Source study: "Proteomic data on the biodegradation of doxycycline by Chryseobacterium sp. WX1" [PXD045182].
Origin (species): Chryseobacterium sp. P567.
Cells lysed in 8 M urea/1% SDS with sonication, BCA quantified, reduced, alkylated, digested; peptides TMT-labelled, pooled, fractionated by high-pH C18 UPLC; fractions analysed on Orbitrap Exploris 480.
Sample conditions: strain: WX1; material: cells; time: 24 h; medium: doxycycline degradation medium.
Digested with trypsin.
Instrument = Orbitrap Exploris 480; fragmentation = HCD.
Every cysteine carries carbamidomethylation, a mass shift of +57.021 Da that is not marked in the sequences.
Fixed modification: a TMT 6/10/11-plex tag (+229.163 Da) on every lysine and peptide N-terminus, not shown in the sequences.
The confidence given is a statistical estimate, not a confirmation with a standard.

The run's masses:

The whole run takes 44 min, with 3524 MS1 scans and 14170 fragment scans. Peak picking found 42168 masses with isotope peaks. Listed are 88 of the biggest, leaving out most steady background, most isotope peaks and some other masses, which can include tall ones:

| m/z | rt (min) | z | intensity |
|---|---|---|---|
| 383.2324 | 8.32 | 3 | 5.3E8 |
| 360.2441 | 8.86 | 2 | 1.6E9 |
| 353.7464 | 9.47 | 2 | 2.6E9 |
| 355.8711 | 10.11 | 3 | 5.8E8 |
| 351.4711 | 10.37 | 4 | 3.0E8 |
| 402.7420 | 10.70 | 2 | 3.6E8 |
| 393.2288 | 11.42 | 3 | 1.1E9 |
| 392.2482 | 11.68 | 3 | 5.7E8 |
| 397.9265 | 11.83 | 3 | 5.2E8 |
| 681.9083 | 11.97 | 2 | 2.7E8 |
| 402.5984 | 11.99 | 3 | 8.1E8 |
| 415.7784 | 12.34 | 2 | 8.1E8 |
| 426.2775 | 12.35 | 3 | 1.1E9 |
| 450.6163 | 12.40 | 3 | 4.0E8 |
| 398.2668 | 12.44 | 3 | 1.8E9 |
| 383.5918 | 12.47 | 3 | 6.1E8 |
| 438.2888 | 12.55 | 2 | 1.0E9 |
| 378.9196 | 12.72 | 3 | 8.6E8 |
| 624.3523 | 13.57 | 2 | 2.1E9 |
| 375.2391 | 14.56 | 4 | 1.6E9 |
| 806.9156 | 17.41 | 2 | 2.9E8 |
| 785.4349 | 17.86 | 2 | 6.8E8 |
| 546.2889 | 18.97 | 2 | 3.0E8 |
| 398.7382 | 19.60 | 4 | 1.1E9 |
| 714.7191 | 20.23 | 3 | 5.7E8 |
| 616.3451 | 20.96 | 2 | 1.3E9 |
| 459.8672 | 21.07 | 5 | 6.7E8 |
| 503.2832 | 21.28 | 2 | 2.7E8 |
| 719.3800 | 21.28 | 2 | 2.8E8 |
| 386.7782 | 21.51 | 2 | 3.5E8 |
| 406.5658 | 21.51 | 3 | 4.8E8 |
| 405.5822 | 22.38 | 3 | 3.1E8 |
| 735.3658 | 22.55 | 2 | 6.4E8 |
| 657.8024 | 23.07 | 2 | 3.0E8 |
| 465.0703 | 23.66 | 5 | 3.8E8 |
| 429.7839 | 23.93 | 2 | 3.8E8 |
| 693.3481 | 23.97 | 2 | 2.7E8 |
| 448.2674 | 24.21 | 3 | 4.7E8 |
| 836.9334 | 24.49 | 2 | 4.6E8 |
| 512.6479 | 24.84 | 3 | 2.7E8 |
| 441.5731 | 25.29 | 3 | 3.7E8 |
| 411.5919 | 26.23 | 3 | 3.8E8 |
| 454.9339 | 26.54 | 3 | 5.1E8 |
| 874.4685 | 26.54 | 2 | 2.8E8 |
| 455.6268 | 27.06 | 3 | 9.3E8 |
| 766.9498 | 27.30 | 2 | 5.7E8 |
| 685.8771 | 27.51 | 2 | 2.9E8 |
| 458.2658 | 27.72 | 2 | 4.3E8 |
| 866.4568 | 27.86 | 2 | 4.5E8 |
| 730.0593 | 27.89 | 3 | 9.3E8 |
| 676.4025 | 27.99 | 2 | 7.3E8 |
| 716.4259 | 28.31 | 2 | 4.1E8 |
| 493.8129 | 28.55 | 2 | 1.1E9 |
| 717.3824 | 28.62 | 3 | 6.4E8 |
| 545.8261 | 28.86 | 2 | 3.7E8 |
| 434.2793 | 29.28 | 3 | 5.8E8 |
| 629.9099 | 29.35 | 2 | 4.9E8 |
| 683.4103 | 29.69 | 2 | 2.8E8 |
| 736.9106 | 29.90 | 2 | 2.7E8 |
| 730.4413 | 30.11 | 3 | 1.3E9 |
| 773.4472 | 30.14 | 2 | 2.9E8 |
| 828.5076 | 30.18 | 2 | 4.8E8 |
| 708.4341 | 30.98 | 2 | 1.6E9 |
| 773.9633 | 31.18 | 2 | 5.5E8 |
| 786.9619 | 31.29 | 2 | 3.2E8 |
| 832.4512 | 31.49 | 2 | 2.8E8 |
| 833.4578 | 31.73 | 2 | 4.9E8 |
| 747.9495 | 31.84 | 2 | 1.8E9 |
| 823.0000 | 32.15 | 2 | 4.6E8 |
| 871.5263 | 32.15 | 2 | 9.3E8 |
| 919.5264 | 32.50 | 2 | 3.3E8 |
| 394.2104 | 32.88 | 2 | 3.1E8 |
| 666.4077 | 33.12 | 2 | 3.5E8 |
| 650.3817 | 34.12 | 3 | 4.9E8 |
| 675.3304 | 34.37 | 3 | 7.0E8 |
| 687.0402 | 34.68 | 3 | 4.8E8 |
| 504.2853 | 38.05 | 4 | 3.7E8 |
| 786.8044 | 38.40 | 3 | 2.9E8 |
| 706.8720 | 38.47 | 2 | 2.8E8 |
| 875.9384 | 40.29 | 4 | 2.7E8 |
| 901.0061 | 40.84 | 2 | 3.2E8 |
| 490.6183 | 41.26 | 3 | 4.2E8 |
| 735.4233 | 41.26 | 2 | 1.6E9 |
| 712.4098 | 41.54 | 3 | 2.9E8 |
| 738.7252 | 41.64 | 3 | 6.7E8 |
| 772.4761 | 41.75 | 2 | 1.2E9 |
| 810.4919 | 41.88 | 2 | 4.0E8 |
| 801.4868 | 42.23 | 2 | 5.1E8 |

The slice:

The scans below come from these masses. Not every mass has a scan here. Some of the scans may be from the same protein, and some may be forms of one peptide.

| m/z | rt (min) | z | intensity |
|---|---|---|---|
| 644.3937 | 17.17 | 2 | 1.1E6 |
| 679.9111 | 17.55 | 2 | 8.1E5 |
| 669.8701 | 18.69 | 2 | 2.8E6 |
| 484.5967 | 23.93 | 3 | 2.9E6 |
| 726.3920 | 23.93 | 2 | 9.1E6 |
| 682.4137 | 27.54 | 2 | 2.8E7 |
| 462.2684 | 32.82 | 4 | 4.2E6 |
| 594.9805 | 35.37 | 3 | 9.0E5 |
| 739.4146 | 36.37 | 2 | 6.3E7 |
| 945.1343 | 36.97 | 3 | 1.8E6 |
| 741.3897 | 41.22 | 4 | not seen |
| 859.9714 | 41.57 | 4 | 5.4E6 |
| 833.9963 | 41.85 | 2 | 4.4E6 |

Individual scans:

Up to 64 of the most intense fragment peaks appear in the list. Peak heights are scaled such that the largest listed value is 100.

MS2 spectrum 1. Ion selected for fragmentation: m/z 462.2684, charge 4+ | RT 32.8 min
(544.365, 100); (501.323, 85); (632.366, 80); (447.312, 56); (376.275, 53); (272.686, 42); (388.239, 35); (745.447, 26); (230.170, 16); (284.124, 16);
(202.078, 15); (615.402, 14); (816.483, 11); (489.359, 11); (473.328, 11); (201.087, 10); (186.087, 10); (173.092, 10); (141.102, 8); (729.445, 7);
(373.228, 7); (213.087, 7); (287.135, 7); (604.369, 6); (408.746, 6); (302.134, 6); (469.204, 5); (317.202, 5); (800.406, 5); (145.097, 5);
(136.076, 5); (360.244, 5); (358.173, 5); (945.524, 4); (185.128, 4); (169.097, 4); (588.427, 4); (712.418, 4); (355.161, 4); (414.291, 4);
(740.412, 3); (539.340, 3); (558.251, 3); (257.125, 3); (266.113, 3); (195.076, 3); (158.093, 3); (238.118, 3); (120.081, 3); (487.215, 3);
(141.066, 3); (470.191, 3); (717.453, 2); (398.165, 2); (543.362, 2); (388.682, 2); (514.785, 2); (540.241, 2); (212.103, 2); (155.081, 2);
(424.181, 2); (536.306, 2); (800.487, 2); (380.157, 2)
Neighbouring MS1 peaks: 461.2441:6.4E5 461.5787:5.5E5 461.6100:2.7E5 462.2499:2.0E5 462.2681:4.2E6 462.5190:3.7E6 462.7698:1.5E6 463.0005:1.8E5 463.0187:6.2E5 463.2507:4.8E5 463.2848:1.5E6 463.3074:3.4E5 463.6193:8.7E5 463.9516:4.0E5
Top hit: SALMIAETANAPAK, near certain
Protein: Large ribosomal subunit protein uL10 (rplJ, A0A411DI83, Chryseobacterium indologenes)
Fragment ions:
(544.365, 100) [y(3)+]; (501.323, 85) [b(3)+]; (632.366, 80) [b(4)+]; (447.312, 56) [y(2)+]; (376.275, 53) [y(1)+]; (272.686, 42) [y(3)++]; (388.239, 35) [b(2)+]; (745.447, 26) [b(5)+]; (230.170, 16) [whole tag]; (284.124, 16) [internal-AET-H2O];
(202.078, 15) [?]; (615.402, 14) [y(4)+]; (816.483, 11) [b(6)+]; (489.359, 11) [?]; (473.328, 11) [a(3)+]; (201.087, 10) [internal-AE]; (186.087, 10) [internal-AN]; (173.092, 10) [internal-TA]; (141.102, 8) [internal-AP-CO]; (729.445, 7) [y(5)+];
(373.228, 7) [?]; (213.087, 7) [?]; (287.135, 7) [internal-TAN]; (604.369, 6) [a(4)+]; (408.746, 6) [?]; (302.134, 6) [internal-AET]; (469.204, 5) [?]; (317.202, 5) [b(1)+]; (800.406, 5) [?]; (145.097, 5) [internal-TA-CO];
(136.076, 5) [?]; (360.244, 5) [a(2)+]; (358.173, 5) [internal-TANA]; (945.524, 4) [b(7)+]; (185.128, 4) [internal-AL]; (169.097, 4) [internal-AP]; (588.427, 4) [?]; (712.418, 4) [y(5)-NH3+]; (355.161, 4) [?]; (414.291, 4) [?];
(740.412, 3) [?]; (539.340, 3) [?]; (558.251, 3) [?]; (257.125, 3) [internal-ANA]; (266.113, 3) [?]; (195.076, 3) [?]; (158.093, 3) [internal-AN-CO]; (238.118, 3) [?]; (120.081, 3) [?]; (487.215, 3) [?];
(141.066, 3) [?]; (470.191, 3) [?]; (717.453, 2) [a(5)+]; (398.165, 2) [?]; (543.362, 2) [?]; (388.682, 2) [?]; (514.785, 2) [?]; (540.241, 2) [?]; (212.103, 2) [?]; (155.081, 2) [internal-TA-H2O];
(424.181, 2) [?]; (536.306, 2) [?]; (800.487, 2) [y(6)+]; (380.157, 2) [?]

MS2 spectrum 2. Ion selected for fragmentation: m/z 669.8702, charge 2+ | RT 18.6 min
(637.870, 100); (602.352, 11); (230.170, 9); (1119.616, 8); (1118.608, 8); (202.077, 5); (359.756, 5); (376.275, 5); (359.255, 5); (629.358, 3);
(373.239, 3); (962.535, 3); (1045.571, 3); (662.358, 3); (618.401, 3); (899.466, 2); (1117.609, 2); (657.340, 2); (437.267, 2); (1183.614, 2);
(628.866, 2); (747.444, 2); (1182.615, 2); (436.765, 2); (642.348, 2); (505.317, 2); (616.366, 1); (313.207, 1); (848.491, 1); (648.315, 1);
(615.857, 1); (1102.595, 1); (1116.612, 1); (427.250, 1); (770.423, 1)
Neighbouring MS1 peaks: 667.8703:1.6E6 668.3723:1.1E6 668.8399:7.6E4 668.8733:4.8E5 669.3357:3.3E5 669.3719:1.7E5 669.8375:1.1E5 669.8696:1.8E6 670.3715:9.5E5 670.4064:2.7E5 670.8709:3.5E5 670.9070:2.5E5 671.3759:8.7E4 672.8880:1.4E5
Top hit: M[+15.9949]NTELEK, very likely
Protein: succinate dehydrogenase (EU348_02085, A0A411DI48, Chryseobacterium indologenes)
Fragment ions:
(637.870, 100) [precursor-CH4SO++]; (602.352, 11) [?]; (230.170, 9) [whole tag]; (1119.616, 8) [?]; (1118.608, 8) [?]; (202.077, 5) [?]; (359.756, 5) [?]; (376.275, 5) [y(1)+]; (359.255, 5) [?]; (629.358, 3) [?];
(373.239, 3) [?]; (962.535, 3) [y(6)+]; (1045.571, 3) [?]; (662.358, 3) [?]; (618.401, 3) [y(3)+]; (899.466, 2) [b(6)-CH4SO+]; (1117.609, 2) [?]; (657.340, 2) [b(4)-CH4SO+]; (437.267, 2) [?]; (1183.614, 2) [?];
(628.866, 2) [?]; (747.444, 2) [y(4)+]; (1182.615, 2) [?]; (436.765, 2) [?]; (642.348, 2) [?]; (505.317, 2) [y(2)+]; (616.366, 1) [?]; (313.207, 1) [?]; (848.491, 1) [y(5)+]; (648.315, 1) [?];
(615.857, 1) [?]; (1102.595, 1) [?]; (1116.612, 1) [?]; (427.250, 1) [b(2)-CH4SO+]; (770.423, 1) [b(5)-CH4SO+]

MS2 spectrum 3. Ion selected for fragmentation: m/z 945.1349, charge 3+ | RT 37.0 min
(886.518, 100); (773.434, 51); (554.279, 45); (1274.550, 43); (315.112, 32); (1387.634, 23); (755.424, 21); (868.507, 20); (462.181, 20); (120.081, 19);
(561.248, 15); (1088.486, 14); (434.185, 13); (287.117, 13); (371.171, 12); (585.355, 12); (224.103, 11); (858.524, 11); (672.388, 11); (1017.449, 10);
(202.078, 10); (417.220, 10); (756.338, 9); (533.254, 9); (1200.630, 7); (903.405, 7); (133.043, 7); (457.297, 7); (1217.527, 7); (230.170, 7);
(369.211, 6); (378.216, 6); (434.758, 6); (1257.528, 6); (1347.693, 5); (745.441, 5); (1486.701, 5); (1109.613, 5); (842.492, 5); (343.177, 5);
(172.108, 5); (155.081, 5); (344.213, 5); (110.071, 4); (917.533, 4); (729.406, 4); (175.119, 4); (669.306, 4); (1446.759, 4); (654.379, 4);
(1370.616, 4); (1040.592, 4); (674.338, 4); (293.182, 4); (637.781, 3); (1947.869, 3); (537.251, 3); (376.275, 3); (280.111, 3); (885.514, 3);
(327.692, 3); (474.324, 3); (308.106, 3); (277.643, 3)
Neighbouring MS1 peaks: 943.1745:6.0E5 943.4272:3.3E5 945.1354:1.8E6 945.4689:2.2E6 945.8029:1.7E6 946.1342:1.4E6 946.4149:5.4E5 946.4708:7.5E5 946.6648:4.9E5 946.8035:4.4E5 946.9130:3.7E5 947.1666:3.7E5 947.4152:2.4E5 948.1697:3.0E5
Top hit: NLQSTIPGCFVIGEANFSDHGANR, near certain
Protein: succinate dehydrogenase (EU348_02085, A0A411DI48, Chryseobacterium indologenes)
Fragment ions:
(886.518, 100) [b(6)+]; (773.434, 51) [b(5)+]; (554.279, 45) [y(5)+]; (1274.550, 43) [y(12)+]; (315.112, 32) [internal-PGC]; (1387.634, 23) [y(13)+]; (755.424, 21) [b(5)-H2O+]; (868.507, 20) [b(6)-H2O+]; (462.181, 20) [internal-PGCF]; (120.081, 19) [F immonium];
(561.248, 15) [internal-PGCFV]; (1088.486, 14) [y(10)+]; (434.185, 13) [?]; (287.117, 13) [?]; (371.171, 12) [?]; (585.355, 12) [b(3)+]; (224.103, 11) [?]; (858.524, 11) [a(6)+]; (672.388, 11) [b(4)+]; (1017.449, 10) [y(9)+];
(202.078, 10) [?]; (417.220, 10) [y(4)+]; (756.338, 9) [y(7)+]; (533.254, 9) [?]; (1200.630, 7) [b(9)+]; (903.405, 7) [y(8)+]; (133.043, 7) [C(cam) immonium]; (457.297, 7) [b(2)+]; (1217.527, 7) [y(11)+]; (230.170, 7) [whole tag];
(369.211, 6) [internal-TIPG]; (378.216, 6) [?]; (434.758, 6) [?]; (1257.528, 6) [y(12)-NH3+]; (1347.693, 5) [b(10)+]; (745.441, 5) [a(5)+]; (1486.701, 5) [y(14)+]; (1109.613, 5) [?]; (842.492, 5) [?]; (343.177, 5) [?];
(172.108, 5) [?]; (155.081, 5) [internal-PG]; (344.213, 5) [b(1)+]; (110.071, 4) [H immonium]; (917.533, 4) [?]; (729.406, 4) [?]; (175.119, 4) [y(1)+]; (669.306, 4) [y(6)+]; (1446.759, 4) [b(11)+]; (654.379, 4) [b(4)-H2O+];
(1370.616, 4) [y(13)-NH3+]; (1040.592, 4) [b(8)+]; (674.338, 4) [?]; (293.182, 4) [?]; (637.781, 3) [y(12)++]; (1947.869, 3) [y(18)+]; (537.251, 3) [y(5)-NH3+]; (376.275, 3) [?]; (280.111, 3) [internal-CF-CO]; (885.514, 3) [?];
(327.692, 3) [?]; (474.324, 3) [?]; (308.106, 3) [internal-CF]; (277.643, 3) [y(5)++]

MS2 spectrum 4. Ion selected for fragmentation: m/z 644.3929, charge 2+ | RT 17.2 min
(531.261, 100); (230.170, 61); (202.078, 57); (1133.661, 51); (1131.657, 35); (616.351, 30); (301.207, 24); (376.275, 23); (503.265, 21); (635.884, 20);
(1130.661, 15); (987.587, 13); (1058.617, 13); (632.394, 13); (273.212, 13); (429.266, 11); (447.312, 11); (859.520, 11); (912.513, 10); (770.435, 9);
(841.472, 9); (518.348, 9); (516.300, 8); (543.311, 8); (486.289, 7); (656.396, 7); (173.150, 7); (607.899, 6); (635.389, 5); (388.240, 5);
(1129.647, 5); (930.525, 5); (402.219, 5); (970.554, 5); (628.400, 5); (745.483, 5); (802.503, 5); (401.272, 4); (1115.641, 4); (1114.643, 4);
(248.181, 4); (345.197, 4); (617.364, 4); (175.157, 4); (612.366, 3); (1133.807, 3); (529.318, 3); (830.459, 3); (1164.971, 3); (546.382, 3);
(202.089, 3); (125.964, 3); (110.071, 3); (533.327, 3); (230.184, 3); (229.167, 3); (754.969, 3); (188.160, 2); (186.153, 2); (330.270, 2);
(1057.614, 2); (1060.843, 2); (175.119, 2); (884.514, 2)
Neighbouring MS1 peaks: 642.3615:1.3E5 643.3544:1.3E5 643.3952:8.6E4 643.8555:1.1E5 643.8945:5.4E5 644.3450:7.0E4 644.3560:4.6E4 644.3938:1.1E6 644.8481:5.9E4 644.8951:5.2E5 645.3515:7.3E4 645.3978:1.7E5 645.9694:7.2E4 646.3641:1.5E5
Top hit: AQGGINAAK, near certain
Protein: succinate dehydrogenase (EU348_02085, A0A411DI48, Chryseobacterium indologenes)
Fragment ions:
(531.261, 100) [?]; (230.170, 61) [whole tag]; (202.078, 57) [?]; (1133.661, 51) [?]; (1131.657, 35) [?]; (616.351, 30) [?]; (301.207, 24) [b(1)+]; (376.275, 23) [y(1)+]; (503.265, 21) [?]; (635.884, 20) [precursor-NH3++];
(1130.661, 15) [?]; (987.587, 13) [y(8)+]; (1058.617, 13) [?]; (632.394, 13) [y(4)+]; (273.212, 13) [a(1)+]; (429.266, 11) [b(2)+]; (447.312, 11) [y(2)+]; (859.520, 11) [y(7)+]; (912.513, 10) [b(8)+]; (770.435, 9) [b(6)+];
(841.472, 9) [b(7)+]; (518.348, 9) [y(3)+]; (516.300, 8) [?]; (543.311, 8) [b(4)+]; (486.289, 7) [b(3)+]; (656.396, 7) [b(5)+]; (173.150, 7) [?]; (607.899, 6) [?]; (635.389, 5) [precursor-H2O++]; (388.240, 5) [?];
(1129.647, 5) [?]; (930.525, 5) [?]; (402.219, 5) [?]; (970.554, 5) [y(8)-NH3+]; (628.400, 5) [a(5)+]; (745.483, 5) [y(5)+]; (802.503, 5) [y(6)+]; (401.272, 4) [a(2)+]; (1115.641, 4) [?]; (1114.643, 4) [?];
(248.181, 4) [?]; (345.197, 4) [?]; (617.364, 4) [?]; (175.157, 4) [?]; (612.366, 3) [?]; (1133.807, 3) [?]; (529.318, 3) [?]; (830.459, 3) [?]; (1164.971, 3) [?]; (546.382, 3) [?];
(202.089, 3) [?]; (125.964, 3) [?]; (110.071, 3) [?]; (533.327, 3) [?]; (230.184, 3) [?]; (229.167, 3) [?]; (754.969, 3) [?]; (188.160, 2) [?]; (186.153, 2) [?]; (330.270, 2) [?];
(1057.614, 2) [?]; (1060.843, 2) [?]; (175.119, 2) [?]; (884.514, 2) [a(8)+]

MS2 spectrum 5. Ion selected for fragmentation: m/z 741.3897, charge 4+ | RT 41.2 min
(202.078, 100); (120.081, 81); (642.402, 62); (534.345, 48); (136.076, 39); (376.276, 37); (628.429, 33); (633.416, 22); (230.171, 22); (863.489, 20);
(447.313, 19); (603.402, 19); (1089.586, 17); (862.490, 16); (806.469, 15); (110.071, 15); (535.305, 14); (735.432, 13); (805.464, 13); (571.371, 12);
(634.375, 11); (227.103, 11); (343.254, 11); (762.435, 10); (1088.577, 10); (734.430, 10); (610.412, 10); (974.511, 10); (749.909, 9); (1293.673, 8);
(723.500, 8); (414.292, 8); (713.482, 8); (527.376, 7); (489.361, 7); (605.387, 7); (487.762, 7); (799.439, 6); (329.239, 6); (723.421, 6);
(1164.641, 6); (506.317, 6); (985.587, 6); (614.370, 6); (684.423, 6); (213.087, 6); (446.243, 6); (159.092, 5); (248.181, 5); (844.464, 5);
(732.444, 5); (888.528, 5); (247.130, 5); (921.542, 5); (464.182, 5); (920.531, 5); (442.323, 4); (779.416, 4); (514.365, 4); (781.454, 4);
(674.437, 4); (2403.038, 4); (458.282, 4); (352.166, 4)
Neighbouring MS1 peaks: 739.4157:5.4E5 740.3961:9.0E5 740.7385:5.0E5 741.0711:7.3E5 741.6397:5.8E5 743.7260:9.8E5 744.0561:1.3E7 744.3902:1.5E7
Top hit: SAFVQETFYVGDNNLEMLANIK as its M+1 isotope, toss-up; else SAFVQETFYVGDNN[+0.9840]LEMLANIK, long shot; else SAFVQETFYVGDN[+0.9840]NLEMLANIK, long shot
Protein: a variant or close relative of Large ribosomal subunit protein uL10 (rplJ, A0A411DI83, Chryseobacterium indologenes)
Fragment ions under the best match:
(202.078, 100) [?]; (120.081, 81) [F immonium]; (642.402, 62) [?]; (534.345, 48) [?]; (136.076, 39) [Y immonium]; (376.276, 37) [y(1)+]; (628.429, 33) [?]; (633.416, 22) [?]; (230.171, 22) [whole tag]; (863.489, 20) [?];
(447.313, 19) [?]; (603.402, 19) [y(3)+]; (1089.586, 17) [?]; (862.490, 16) [?]; (806.469, 15) [?]; (110.071, 15) [?]; (535.305, 14) [b(3)+]; (735.432, 13) [?]; (805.464, 13) [?]; (571.371, 12) [?];
(634.375, 11) [b(4)+]; (227.103, 11) [?]; (343.254, 11) [?]; (762.435, 10) [b(5)+]; (1088.577, 10) [?]; (734.430, 10) [?]; (610.412, 10) [?]; (974.511, 10) [b(7)-H2O+]; (749.909, 9) [?]; (1293.673, 8) [?];
(723.500, 8) [?]; (414.292, 8) [?]; (713.482, 8) [?]; (527.376, 7) [?]; (489.361, 7) [y(2)+]; (605.387, 7) [?]; (487.762, 7) [?]; (799.439, 6) [?]; (329.239, 6) [?]; (723.421, 6) [?];
(1164.641, 6) [?]; (506.317, 6) [?]; (985.587, 6) [?]; (614.370, 6) [?]; (684.423, 6) [?]; (213.087, 6) [?]; (446.243, 6) [internal-AFVQ]; (159.092, 5) [?]; (248.181, 5) [?]; (844.464, 5) [?];
(732.444, 5) [?]; (888.528, 5) [?]; (247.130, 5) [?]; (921.542, 5) [?]; (464.182, 5) [?]; (920.531, 5) [?]; (442.323, 4) [?]; (779.416, 4) [?]; (514.365, 4) [?]; (781.454, 4) [?];
(674.437, 4) [y(4)+]; (2403.038, 4) [?]; (458.282, 4) [?]; (352.166, 4) [?]

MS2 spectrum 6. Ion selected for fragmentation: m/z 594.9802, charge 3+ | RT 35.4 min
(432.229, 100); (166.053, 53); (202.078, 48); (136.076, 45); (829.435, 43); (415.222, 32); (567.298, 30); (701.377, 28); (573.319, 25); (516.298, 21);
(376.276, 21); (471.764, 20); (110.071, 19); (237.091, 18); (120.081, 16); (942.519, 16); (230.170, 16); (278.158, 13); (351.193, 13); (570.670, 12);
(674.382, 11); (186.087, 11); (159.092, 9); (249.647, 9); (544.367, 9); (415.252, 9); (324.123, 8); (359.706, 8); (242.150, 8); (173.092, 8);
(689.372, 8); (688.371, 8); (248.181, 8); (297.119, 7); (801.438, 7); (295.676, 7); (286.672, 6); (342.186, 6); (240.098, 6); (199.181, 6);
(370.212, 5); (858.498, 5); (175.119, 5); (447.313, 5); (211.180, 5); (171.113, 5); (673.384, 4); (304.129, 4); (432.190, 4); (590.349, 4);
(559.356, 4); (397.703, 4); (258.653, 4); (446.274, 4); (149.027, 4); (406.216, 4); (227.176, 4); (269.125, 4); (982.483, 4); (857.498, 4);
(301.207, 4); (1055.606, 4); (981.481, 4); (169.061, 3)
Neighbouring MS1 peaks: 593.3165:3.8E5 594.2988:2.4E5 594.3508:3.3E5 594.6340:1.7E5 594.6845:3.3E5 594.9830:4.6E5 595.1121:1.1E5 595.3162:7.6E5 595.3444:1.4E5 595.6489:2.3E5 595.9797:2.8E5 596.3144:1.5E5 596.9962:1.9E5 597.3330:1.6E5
Top hit: GQTGQQLLLGAYSAM[+15.9949], near certain
Protein: succinate dehydrogenase (EU348_02085, A0A411DI48, Chryseobacterium indologenes)
Fragment ions:
(432.229, 100) [?]; (166.053, 53) [y(1)+]; (202.078, 48) [?]; (136.076, 45) [Y immonium]; (829.435, 43) [b(6)+]; (415.222, 32) [?]; (567.298, 30) [?]; (701.377, 28) [b(5)+]; (573.319, 25) [b(4)+]; (516.298, 21) [b(3)+];
(376.276, 21) [?]; (471.764, 20) [?]; (110.071, 19) [?]; (237.091, 18) [y(2)+]; (120.081, 16) [?]; (942.519, 16) [b(7)+]; (230.170, 16) [whole tag]; (278.158, 13) [?]; (351.193, 13) [?]; (570.670, 12) [?];
(674.382, 11) [?]; (186.087, 11) [?]; (159.092, 9) [?]; (249.647, 9) [?]; (544.367, 9) [?]; (415.252, 9) [b(2)+]; (324.123, 8) [y(3)+]; (359.706, 8) [?]; (242.150, 8) [internal-LGA]; (173.092, 8) [y(2)-CH4SO+];
(689.372, 8) [?]; (688.371, 8) [?]; (248.181, 8) [?]; (297.119, 7) [?]; (801.438, 7) [a(6)+]; (295.676, 7) [?]; (286.672, 6) [?]; (342.186, 6) [?]; (240.098, 6) [?]; (199.181, 6) [?];
(370.212, 5) [?]; (858.498, 5) [?]; (175.119, 5) [?]; (447.313, 5) [?]; (211.180, 5) [?]; (171.113, 5) [?]; (673.384, 4) [a(5)+]; (304.129, 4) [?]; (432.190, 4) [?]; (590.349, 4) [?];
(559.356, 4) [?]; (397.703, 4) [?]; (258.653, 4) [?]; (446.274, 4) [?]; (149.027, 4) [?]; (406.216, 4) [?]; (227.176, 4) [?]; (269.125, 4) [?]; (982.483, 4) [?]; (857.498, 4) [?];
(301.207, 4) [?]; (1055.606, 4) [b(8)+]; (981.481, 4) [?]; (169.061, 3) [?]

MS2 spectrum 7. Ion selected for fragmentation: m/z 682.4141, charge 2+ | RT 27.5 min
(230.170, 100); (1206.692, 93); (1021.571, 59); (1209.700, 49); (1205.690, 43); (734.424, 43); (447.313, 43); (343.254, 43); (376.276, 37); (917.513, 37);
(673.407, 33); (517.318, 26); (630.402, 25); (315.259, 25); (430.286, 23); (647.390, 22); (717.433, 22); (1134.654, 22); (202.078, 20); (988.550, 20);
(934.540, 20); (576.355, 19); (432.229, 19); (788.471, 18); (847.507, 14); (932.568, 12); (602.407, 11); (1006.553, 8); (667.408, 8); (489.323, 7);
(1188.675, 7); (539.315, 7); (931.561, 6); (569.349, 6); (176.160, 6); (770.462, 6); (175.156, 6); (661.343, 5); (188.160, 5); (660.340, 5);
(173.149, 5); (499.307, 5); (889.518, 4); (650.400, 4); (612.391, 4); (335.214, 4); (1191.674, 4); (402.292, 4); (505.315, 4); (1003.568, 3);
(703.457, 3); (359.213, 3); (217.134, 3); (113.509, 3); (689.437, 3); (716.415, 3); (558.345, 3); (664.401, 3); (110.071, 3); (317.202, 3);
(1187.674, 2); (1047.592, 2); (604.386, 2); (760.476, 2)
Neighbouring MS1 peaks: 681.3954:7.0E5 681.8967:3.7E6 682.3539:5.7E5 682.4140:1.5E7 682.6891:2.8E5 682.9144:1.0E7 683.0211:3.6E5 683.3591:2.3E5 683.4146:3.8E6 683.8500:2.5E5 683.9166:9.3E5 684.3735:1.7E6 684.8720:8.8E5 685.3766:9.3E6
Top hit: LSSLSAEAK, toss-up; else ISSLSAEAK, toss-up
Protein: tRNA uridine 5-carboxymethylaminomethyl modification enzyme MnmG (mnmG, A0AAD0YXM6, Chryseobacterium indologenes)
Fragment ions under the best match:
(230.170, 100) [whole tag]; (1206.692, 93) [?]; (1021.571, 59) [y(8)+]; (1209.700, 49) [?]; (1205.690, 43) [?]; (734.424, 43) [y(5)+]; (447.313, 43) [y(2)+]; (343.254, 43) [b(1)+]; (376.276, 37) [y(1)+]; (917.513, 37) [b(7)+];
(673.407, 33) [precursor-H2O++]; (517.318, 26) [b(3)+]; (630.402, 25) [b(4)+]; (315.259, 25) [a(1)+]; (430.286, 23) [b(2)+]; (647.390, 22) [y(4)+]; (717.433, 22) [b(5)+]; (1134.654, 22) [?]; (202.078, 20) [?]; (988.550, 20) [b(8)+];
(934.540, 20) [y(7)+]; (576.355, 19) [y(3)+]; (432.229, 19) [?]; (788.471, 18) [b(6)+]; (847.507, 14) [y(6)+]; (932.568, 12) [?]; (602.407, 11) [a(4)+]; (1006.553, 8) [?]; (667.408, 8) [?]; (489.323, 7) [a(3)+];
(1188.675, 7) [?]; (539.315, 7) [?]; (931.561, 6) [?]; (569.349, 6) [?]; (176.160, 6) [?]; (770.462, 6) [b(6)-H2O+]; (175.156, 6) [?]; (661.343, 5) [?]; (188.160, 5) [?]; (660.340, 5) [?];
(173.149, 5) [?]; (499.307, 5) [b(3)-H2O+]; (889.518, 4) [a(7)+]; (650.400, 4) [?]; (612.391, 4) [b(4)-H2O+]; (335.214, 4) [?]; (1191.674, 4) [?]; (402.292, 4) [a(2)+]; (505.315, 4) [?]; (1003.568, 3) [y(8)-H2O+];
(703.457, 3) [?]; (359.213, 3) [?]; (217.134, 3) [?]; (113.509, 3) [?]; (689.437, 3) [a(5)+]; (716.415, 3) [y(5)-H2O+]; (558.345, 3) [y(3)-H2O+]; (664.401, 3) [?]; (110.071, 3) [?]; (317.202, 3) [?];
(1187.674, 2) [?]; (1047.592, 2) [?]; (604.386, 2) [?]; (760.476, 2) [a(6)+]

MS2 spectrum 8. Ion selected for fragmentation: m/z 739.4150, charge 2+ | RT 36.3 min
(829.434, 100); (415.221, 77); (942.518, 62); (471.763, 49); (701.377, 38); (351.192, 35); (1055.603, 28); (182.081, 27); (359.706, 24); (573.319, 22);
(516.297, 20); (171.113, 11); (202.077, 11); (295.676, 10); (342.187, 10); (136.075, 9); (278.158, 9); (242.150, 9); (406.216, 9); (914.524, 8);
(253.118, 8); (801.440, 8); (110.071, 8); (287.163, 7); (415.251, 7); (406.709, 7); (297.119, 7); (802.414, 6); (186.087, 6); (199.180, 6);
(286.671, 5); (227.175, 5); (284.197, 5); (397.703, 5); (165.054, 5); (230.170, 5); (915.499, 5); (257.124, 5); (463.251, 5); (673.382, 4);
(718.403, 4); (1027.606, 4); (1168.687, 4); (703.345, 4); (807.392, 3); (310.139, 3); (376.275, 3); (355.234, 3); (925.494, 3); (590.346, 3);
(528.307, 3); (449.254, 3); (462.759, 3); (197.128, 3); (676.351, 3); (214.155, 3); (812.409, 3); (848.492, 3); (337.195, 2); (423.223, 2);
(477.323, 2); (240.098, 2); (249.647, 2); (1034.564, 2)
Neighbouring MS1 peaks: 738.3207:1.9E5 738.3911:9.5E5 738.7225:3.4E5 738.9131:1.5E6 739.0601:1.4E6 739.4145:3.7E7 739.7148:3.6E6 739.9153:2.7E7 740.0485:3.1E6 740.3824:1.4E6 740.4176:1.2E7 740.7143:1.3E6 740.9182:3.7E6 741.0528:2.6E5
Against scan 6, the neutral mass is about 305.10 Da lighter. Recurring here: scan 6's b(2)+, b(3)+, b(4)+, b(5)+, b(6)+, b(7)+ and b(8)+.
Top hit: GQTGQQLLLGAY, near certain
Protein: succinate dehydrogenase (EU348_02085, A0A411DI48, Chryseobacterium indologenes)
Fragment ions:
(829.434, 100) [b(6)+]; (415.221, 77) [?]; (942.518, 62) [b(7)+]; (471.763, 49) [?]; (701.377, 38) [b(5)+]; (351.192, 35) [?]; (1055.603, 28) [b(8)+]; (182.081, 27) [y(1)+]; (359.706, 24) [?]; (573.319, 22) [b(4)+];
(516.297, 20) [b(3)+]; (171.113, 11) [internal-LG]; (202.077, 11) [?]; (295.676, 10) [?]; (342.187, 10) [?]; (136.075, 9) [Y immonium]; (278.158, 9) [?]; (242.150, 9) [internal-QL]; (406.216, 9) [?]; (914.524, 8) [a(7)+];
(253.118, 8) [y(2)+]; (801.440, 8) [a(6)+]; (110.071, 8) [?]; (287.163, 7) [?]; (415.251, 7) [b(2)+]; (406.709, 7) [?]; (297.119, 7) [?]; (802.414, 6) [?]; (186.087, 6) [internal-GQ]; (199.180, 6) [internal-LL-CO];
(286.671, 5) [?]; (227.175, 5) [internal-LL]; (284.197, 5) [internal-LLG]; (397.703, 5) [?]; (165.054, 5) [?]; (230.170, 5) [whole tag]; (915.499, 5) [?]; (257.124, 5) [internal-QQ]; (463.251, 5) [?]; (673.382, 4) [a(5)+];
(718.403, 4) [?]; (1027.606, 4) [a(8)+]; (1168.687, 4) [b(9)+]; (703.345, 4) [?]; (807.392, 3) [?]; (310.139, 3) [y(3)+]; (376.275, 3) [?]; (355.234, 3) [internal-QLL]; (925.494, 3) [b(7)-NH3+]; (590.346, 3) [?];
(528.307, 3) [?]; (449.254, 3) [?]; (462.759, 3) [?]; (197.128, 3) [?]; (676.351, 3) [?]; (214.155, 3) [internal-QL-CO]; (812.409, 3) [b(6)-NH3+]; (848.492, 3) [?]; (337.195, 2) [?]; (423.223, 2) [y(4)+];
(477.323, 2) [?]; (240.098, 2) [?]; (249.647, 2) [?]; (1034.564, 2) [?]

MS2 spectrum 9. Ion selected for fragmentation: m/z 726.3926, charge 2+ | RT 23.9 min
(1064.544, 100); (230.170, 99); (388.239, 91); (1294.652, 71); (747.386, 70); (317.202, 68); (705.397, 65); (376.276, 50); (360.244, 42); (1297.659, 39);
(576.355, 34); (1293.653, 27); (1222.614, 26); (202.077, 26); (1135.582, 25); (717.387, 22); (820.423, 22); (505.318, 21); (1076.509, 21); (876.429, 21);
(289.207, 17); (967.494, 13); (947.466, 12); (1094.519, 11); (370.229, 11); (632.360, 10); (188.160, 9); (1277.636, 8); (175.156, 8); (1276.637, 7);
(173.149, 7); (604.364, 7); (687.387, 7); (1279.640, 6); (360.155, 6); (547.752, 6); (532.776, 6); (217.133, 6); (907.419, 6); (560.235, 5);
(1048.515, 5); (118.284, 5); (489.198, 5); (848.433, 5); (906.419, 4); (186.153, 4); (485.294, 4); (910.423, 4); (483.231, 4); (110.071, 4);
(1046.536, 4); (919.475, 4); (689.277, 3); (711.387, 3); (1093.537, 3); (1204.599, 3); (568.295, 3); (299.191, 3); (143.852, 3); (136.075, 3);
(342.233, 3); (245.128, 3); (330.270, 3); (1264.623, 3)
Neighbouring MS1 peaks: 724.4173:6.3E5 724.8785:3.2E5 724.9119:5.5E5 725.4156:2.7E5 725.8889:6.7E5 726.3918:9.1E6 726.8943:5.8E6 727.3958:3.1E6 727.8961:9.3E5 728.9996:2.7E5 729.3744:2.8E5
Top hit: SAPFDEAEK, near certain
Protein: succinate dehydrogenase (EU348_02085, A0A411DI48, Chryseobacterium indologenes)
Fragment ions:
(1064.544, 100) [y(7)+]; (230.170, 99) [whole tag]; (388.239, 91) [b(2)+]; (1294.652, 71) [?]; (747.386, 70) [b(5)+]; (317.202, 68) [b(1)+]; (705.397, 65) [y(4)+]; (376.276, 50) [y(1)+]; (360.244, 42) [a(2)+]; (1297.659, 39) [?];
(576.355, 34) [y(3)+]; (1293.653, 27) [?]; (1222.614, 26) [?]; (202.077, 26) [?]; (1135.582, 25) [y(8)+]; (717.387, 22) [precursor-H2O++]; (820.423, 22) [y(5)+]; (505.318, 21) [y(2)+]; (1076.509, 21) [b(8)+]; (876.429, 21) [b(6)+];
(289.207, 17) [a(1)+]; (967.494, 13) [y(6)+]; (947.466, 12) [b(7)+]; (1094.519, 11) [?]; (370.229, 11) [b(2)-H2O+]; (632.360, 10) [b(4)+]; (188.160, 9) [?]; (1277.636, 8) [?]; (175.156, 8) [?]; (1276.637, 7) [?];
(173.149, 7) [?]; (604.364, 7) [a(4)+]; (687.387, 7) [y(4)-H2O+]; (1279.640, 6) [?]; (360.155, 6) [internal-PFD]; (547.752, 6) [?]; (532.776, 6) [y(7)++]; (217.133, 6) [internal-PF-CO]; (907.419, 6) [?]; (560.235, 5) [internal-PFDEA];
(1048.515, 5) [a(8)+]; (118.284, 5) [?]; (489.198, 5) [internal-PFDE]; (848.433, 5) [a(6)+]; (906.419, 4) [?]; (186.153, 4) [?]; (485.294, 4) [b(3)+]; (910.423, 4) [?]; (483.231, 4) [?]; (110.071, 4) [?];
(1046.536, 4) [y(7)-H2O+]; (919.475, 4) [a(7)+]; (689.277, 3) [internal-PFDEAE]; (711.387, 3) [?]; (1093.537, 3) [?]; (1204.599, 3) [?]; (568.295, 3) [y(8)++]; (299.191, 3) [?]; (143.852, 3) [?]; (136.075, 3) [?];
(342.233, 3) [?]; (245.128, 3) [internal-PF]; (330.270, 3) [?]; (1264.623, 3) [?]

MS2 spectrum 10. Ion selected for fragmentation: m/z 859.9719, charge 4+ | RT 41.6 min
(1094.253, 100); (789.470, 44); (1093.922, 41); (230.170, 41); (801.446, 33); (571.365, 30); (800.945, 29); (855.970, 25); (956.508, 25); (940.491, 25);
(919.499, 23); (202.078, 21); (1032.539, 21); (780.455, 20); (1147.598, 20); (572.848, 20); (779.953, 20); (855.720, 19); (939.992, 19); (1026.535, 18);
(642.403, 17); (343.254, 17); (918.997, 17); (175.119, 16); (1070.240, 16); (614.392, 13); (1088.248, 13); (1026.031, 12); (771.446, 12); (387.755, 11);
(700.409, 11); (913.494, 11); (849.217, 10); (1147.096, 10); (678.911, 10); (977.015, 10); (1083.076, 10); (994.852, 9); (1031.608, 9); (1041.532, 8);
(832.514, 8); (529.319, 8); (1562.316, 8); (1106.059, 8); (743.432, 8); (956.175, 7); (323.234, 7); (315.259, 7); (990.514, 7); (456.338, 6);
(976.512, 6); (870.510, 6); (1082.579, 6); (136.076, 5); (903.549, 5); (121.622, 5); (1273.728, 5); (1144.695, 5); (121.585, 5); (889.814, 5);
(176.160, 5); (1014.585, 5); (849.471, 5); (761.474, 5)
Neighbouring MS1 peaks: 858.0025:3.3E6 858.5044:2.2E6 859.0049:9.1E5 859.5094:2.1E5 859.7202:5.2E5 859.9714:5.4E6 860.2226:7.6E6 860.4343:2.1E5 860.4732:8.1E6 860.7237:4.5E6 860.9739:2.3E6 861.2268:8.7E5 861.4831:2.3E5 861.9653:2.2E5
Top hit: LLDEAVKEEDYDTALEIQEEIKR, near certain
Protein: Bifunctional nuclease family protein (EU348_02620, A0A411DIA6, Chryseobacterium indologenes)
Fragment ions:
(1094.253, 100) [?]; (789.470, 44) [?]; (1093.922, 41) [?]; (230.170, 41) [whole tag]; (801.446, 33) [b(10)++ M+1]; (571.365, 30) [b(3)+]; (800.945, 29) [b(10)++]; (855.970, 25) [precursor-NH3++++ M+1]; (956.508, 25) [?]; (940.491, 25) [b(12)++ M+1];
(919.499, 23) [y(13)++ M+1]; (202.078, 21) [?]; (1032.539, 21) [?]; (780.455, 20) [y(11)++ M+1]; (1147.598, 20) [b(16)++ M+1]; (572.848, 20) [y(7)++]; (779.953, 20) [y(11)++]; (855.720, 19) [precursor-NH3++++]; (939.992, 19) [b(12)++]; (1026.535, 18) [b(14)++ M+1];
(642.403, 17) [?]; (343.254, 17) [b(1)+]; (918.997, 17) [y(13)++]; (175.119, 16) [y(1)+]; (1070.240, 16) [?]; (614.392, 13) [b(7)++]; (1088.248, 13) [b(22)+++]; (1026.031, 12) [b(14)++]; (771.446, 12) [b(5)+]; (387.755, 11) [y(4)++];
(700.409, 11) [b(4)+]; (913.494, 11) [?]; (849.217, 10) [?]; (1147.096, 10) [b(16)++]; (678.911, 10) [b(8)++]; (977.015, 10) [y(14)++ M+1]; (1083.076, 10) [b(15)++ M+1]; (994.852, 9) [?]; (1031.608, 9) [y(6)+]; (1041.532, 8) [?];
(832.514, 8) [?]; (529.319, 8) [?]; (1562.316, 8) [?]; (1106.059, 8) [?]; (743.432, 8) [b(9)++]; (956.175, 7) [y(20)+++]; (323.234, 7) [y(3)++]; (315.259, 7) [a(1)+]; (990.514, 7) [b(13)++]; (456.338, 6) [b(2)+];
(976.512, 6) [y(14)++]; (870.510, 6) [b(6)+]; (1082.579, 6) [b(15)++]; (136.076, 5) [Y immonium]; (903.549, 5) [y(5)+]; (121.622, 5) [?]; (1273.728, 5) [y(8)+]; (1144.695, 5) [y(7)+]; (121.585, 5) [?]; (889.814, 5) [?];
(176.160, 5) [?]; (1014.585, 5) [y(6)-NH3+]; (849.471, 5) [?]; (761.474, 5) [?]

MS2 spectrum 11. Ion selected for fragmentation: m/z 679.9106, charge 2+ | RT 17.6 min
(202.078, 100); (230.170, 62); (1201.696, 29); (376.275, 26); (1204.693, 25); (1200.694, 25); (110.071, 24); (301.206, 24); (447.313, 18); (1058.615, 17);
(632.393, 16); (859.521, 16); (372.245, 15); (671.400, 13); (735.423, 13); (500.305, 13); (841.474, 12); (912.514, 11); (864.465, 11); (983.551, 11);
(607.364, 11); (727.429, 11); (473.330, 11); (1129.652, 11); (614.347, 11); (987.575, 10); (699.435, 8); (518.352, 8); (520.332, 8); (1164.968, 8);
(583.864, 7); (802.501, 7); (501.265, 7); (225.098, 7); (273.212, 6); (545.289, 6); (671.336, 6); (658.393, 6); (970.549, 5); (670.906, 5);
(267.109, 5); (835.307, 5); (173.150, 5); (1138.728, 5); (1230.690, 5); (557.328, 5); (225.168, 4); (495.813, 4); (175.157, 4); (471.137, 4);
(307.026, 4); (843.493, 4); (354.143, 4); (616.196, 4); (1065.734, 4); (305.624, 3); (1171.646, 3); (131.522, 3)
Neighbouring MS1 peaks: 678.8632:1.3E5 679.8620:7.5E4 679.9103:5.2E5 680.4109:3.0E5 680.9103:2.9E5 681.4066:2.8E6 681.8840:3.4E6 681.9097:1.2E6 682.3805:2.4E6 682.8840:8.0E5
Relative to scan 4, the neutral mass is about 71.04 Da heavier. The peaks in common include that scan's b(1)+, y(1)+, y(2)+, y(3)+, y(4)+, y(6)+, y(7)+ and y(8)+. Moved by the same mass: scan 4's b(2)+ to 500.305 (b(3)+ here), b(3)+ to 557.328 (b(4)+ here), b(4)+ to 614.347 (b(5)+ here), b(5)+ to 727.429 (b(6)+ here), b(6)+ to 841.474 (b(7)+ here).
Top hit: AAQGGINAAK, near certain
Protein: succinate dehydrogenase (EU348_02085, A0A411DI48, Chryseobacterium indologenes)
Fragment ions:
(202.078, 100) [?]; (230.170, 62) [whole tag]; (1201.696, 29) [?]; (376.275, 26) [y(1)+]; (1204.693, 25) [?]; (1200.694, 25) [?]; (110.071, 24) [?]; (301.206, 24) [b(1)+]; (447.313, 18) [y(2)+]; (1058.615, 17) [y(9)+];
(632.393, 16) [y(4)+]; (859.521, 16) [y(7)+]; (372.245, 15) [b(2)+]; (671.400, 13) [precursor-NH3++]; (735.423, 13) [?]; (500.305, 13) [b(3)+]; (841.474, 12) [b(7)+]; (912.514, 11) [b(8)+]; (864.465, 11) [?]; (983.551, 11) [b(9)+];
(607.364, 11) [?]; (727.429, 11) [b(6)+]; (473.330, 11) [?]; (1129.652, 11) [?]; (614.347, 11) [b(5)+]; (987.575, 10) [y(8)+]; (699.435, 8) [a(6)+]; (518.352, 8) [y(3)+]; (520.332, 8) [?]; (1164.968, 8) [?];
(583.864, 7) [?]; (802.501, 7) [y(6)+]; (501.265, 7) [?]; (225.098, 7) [?]; (273.212, 6) [a(1)+]; (545.289, 6) [?]; (671.336, 6) [?]; (658.393, 6) [?]; (970.549, 5) [y(8)-NH3+]; (670.906, 5) [precursor-H2O++];
(267.109, 5) [?]; (835.307, 5) [?]; (173.150, 5) [?]; (1138.728, 5) [?]; (1230.690, 5) [?]; (557.328, 5) [b(4)+]; (225.168, 4) [?]; (495.813, 4) [?]; (175.157, 4) [?]; (471.137, 4) [?];
(307.026, 4) [?]; (843.493, 4) [?]; (354.143, 4) [?]; (616.196, 4) [?]; (1065.734, 4) [?]; (305.624, 3) [?]; (1171.646, 3) [?]; (131.522, 3) [?]

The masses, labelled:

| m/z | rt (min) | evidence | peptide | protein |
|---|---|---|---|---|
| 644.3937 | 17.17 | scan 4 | AQGGINAAK | succinate dehydrogenase (A0A411DI48) |
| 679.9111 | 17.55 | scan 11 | AAQGGINAAK | succinate dehydrogenase (A0A411DI48) |
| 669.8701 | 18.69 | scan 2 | M[+15.9949]NTELEK | succinate dehydrogenase (A0A411DI48) |
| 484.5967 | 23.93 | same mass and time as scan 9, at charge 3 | SAPFDEAEK | succinate dehydrogenase (A0A411DI48) |
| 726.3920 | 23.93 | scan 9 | SAPFDEAEK | succinate dehydrogenase (A0A411DI48) |
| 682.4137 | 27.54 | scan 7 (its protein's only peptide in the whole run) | LSSLSAEAK (I or L uncertain) | mnmG (rests on one peptide) |
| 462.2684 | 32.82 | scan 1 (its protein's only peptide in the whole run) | SALMIAETANAPAK | rplJ (rests on one peptide) |
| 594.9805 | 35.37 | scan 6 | GQTGQQLLLGAYSAM[+15.9949] | succinate dehydrogenase (A0A411DI48) |
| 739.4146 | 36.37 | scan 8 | GQTGQQLLLGAY | succinate dehydrogenase (A0A411DI48) |
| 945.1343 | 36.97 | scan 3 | NLQSTIPGCFVIGEANFSDHGANR | succinate dehydrogenase (A0A411DI48) |
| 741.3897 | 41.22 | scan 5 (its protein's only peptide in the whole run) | SAFVQETFYVGDNNLEMLANIK as its M+1 isotope (uncertain) | a variant or close relative of rplJ (rests on one peptide) |
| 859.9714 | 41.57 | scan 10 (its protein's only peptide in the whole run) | LLDEAVKEEDYDTALEIQEEIKR | Bifunctional nuclease family protein (A0A411DIA6) (rests on one peptide) |
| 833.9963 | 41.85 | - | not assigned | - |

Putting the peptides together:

- Scans 1 and 5: 2 peptides of Large ribosomal subunit protein uL10 (rplJ, A0A411DI83, Chryseobacterium indologenes) or of its close relatives.
- Scans 2, 3, 4, 6, 8, 9 and 11: 7 peptides of succinate dehydrogenase (EU348_02085, A0A411DI48, Chryseobacterium indologenes). These scans cover residues 76-85, 161-175, 443-466, 504-512 and 581-587 of its 670 residues.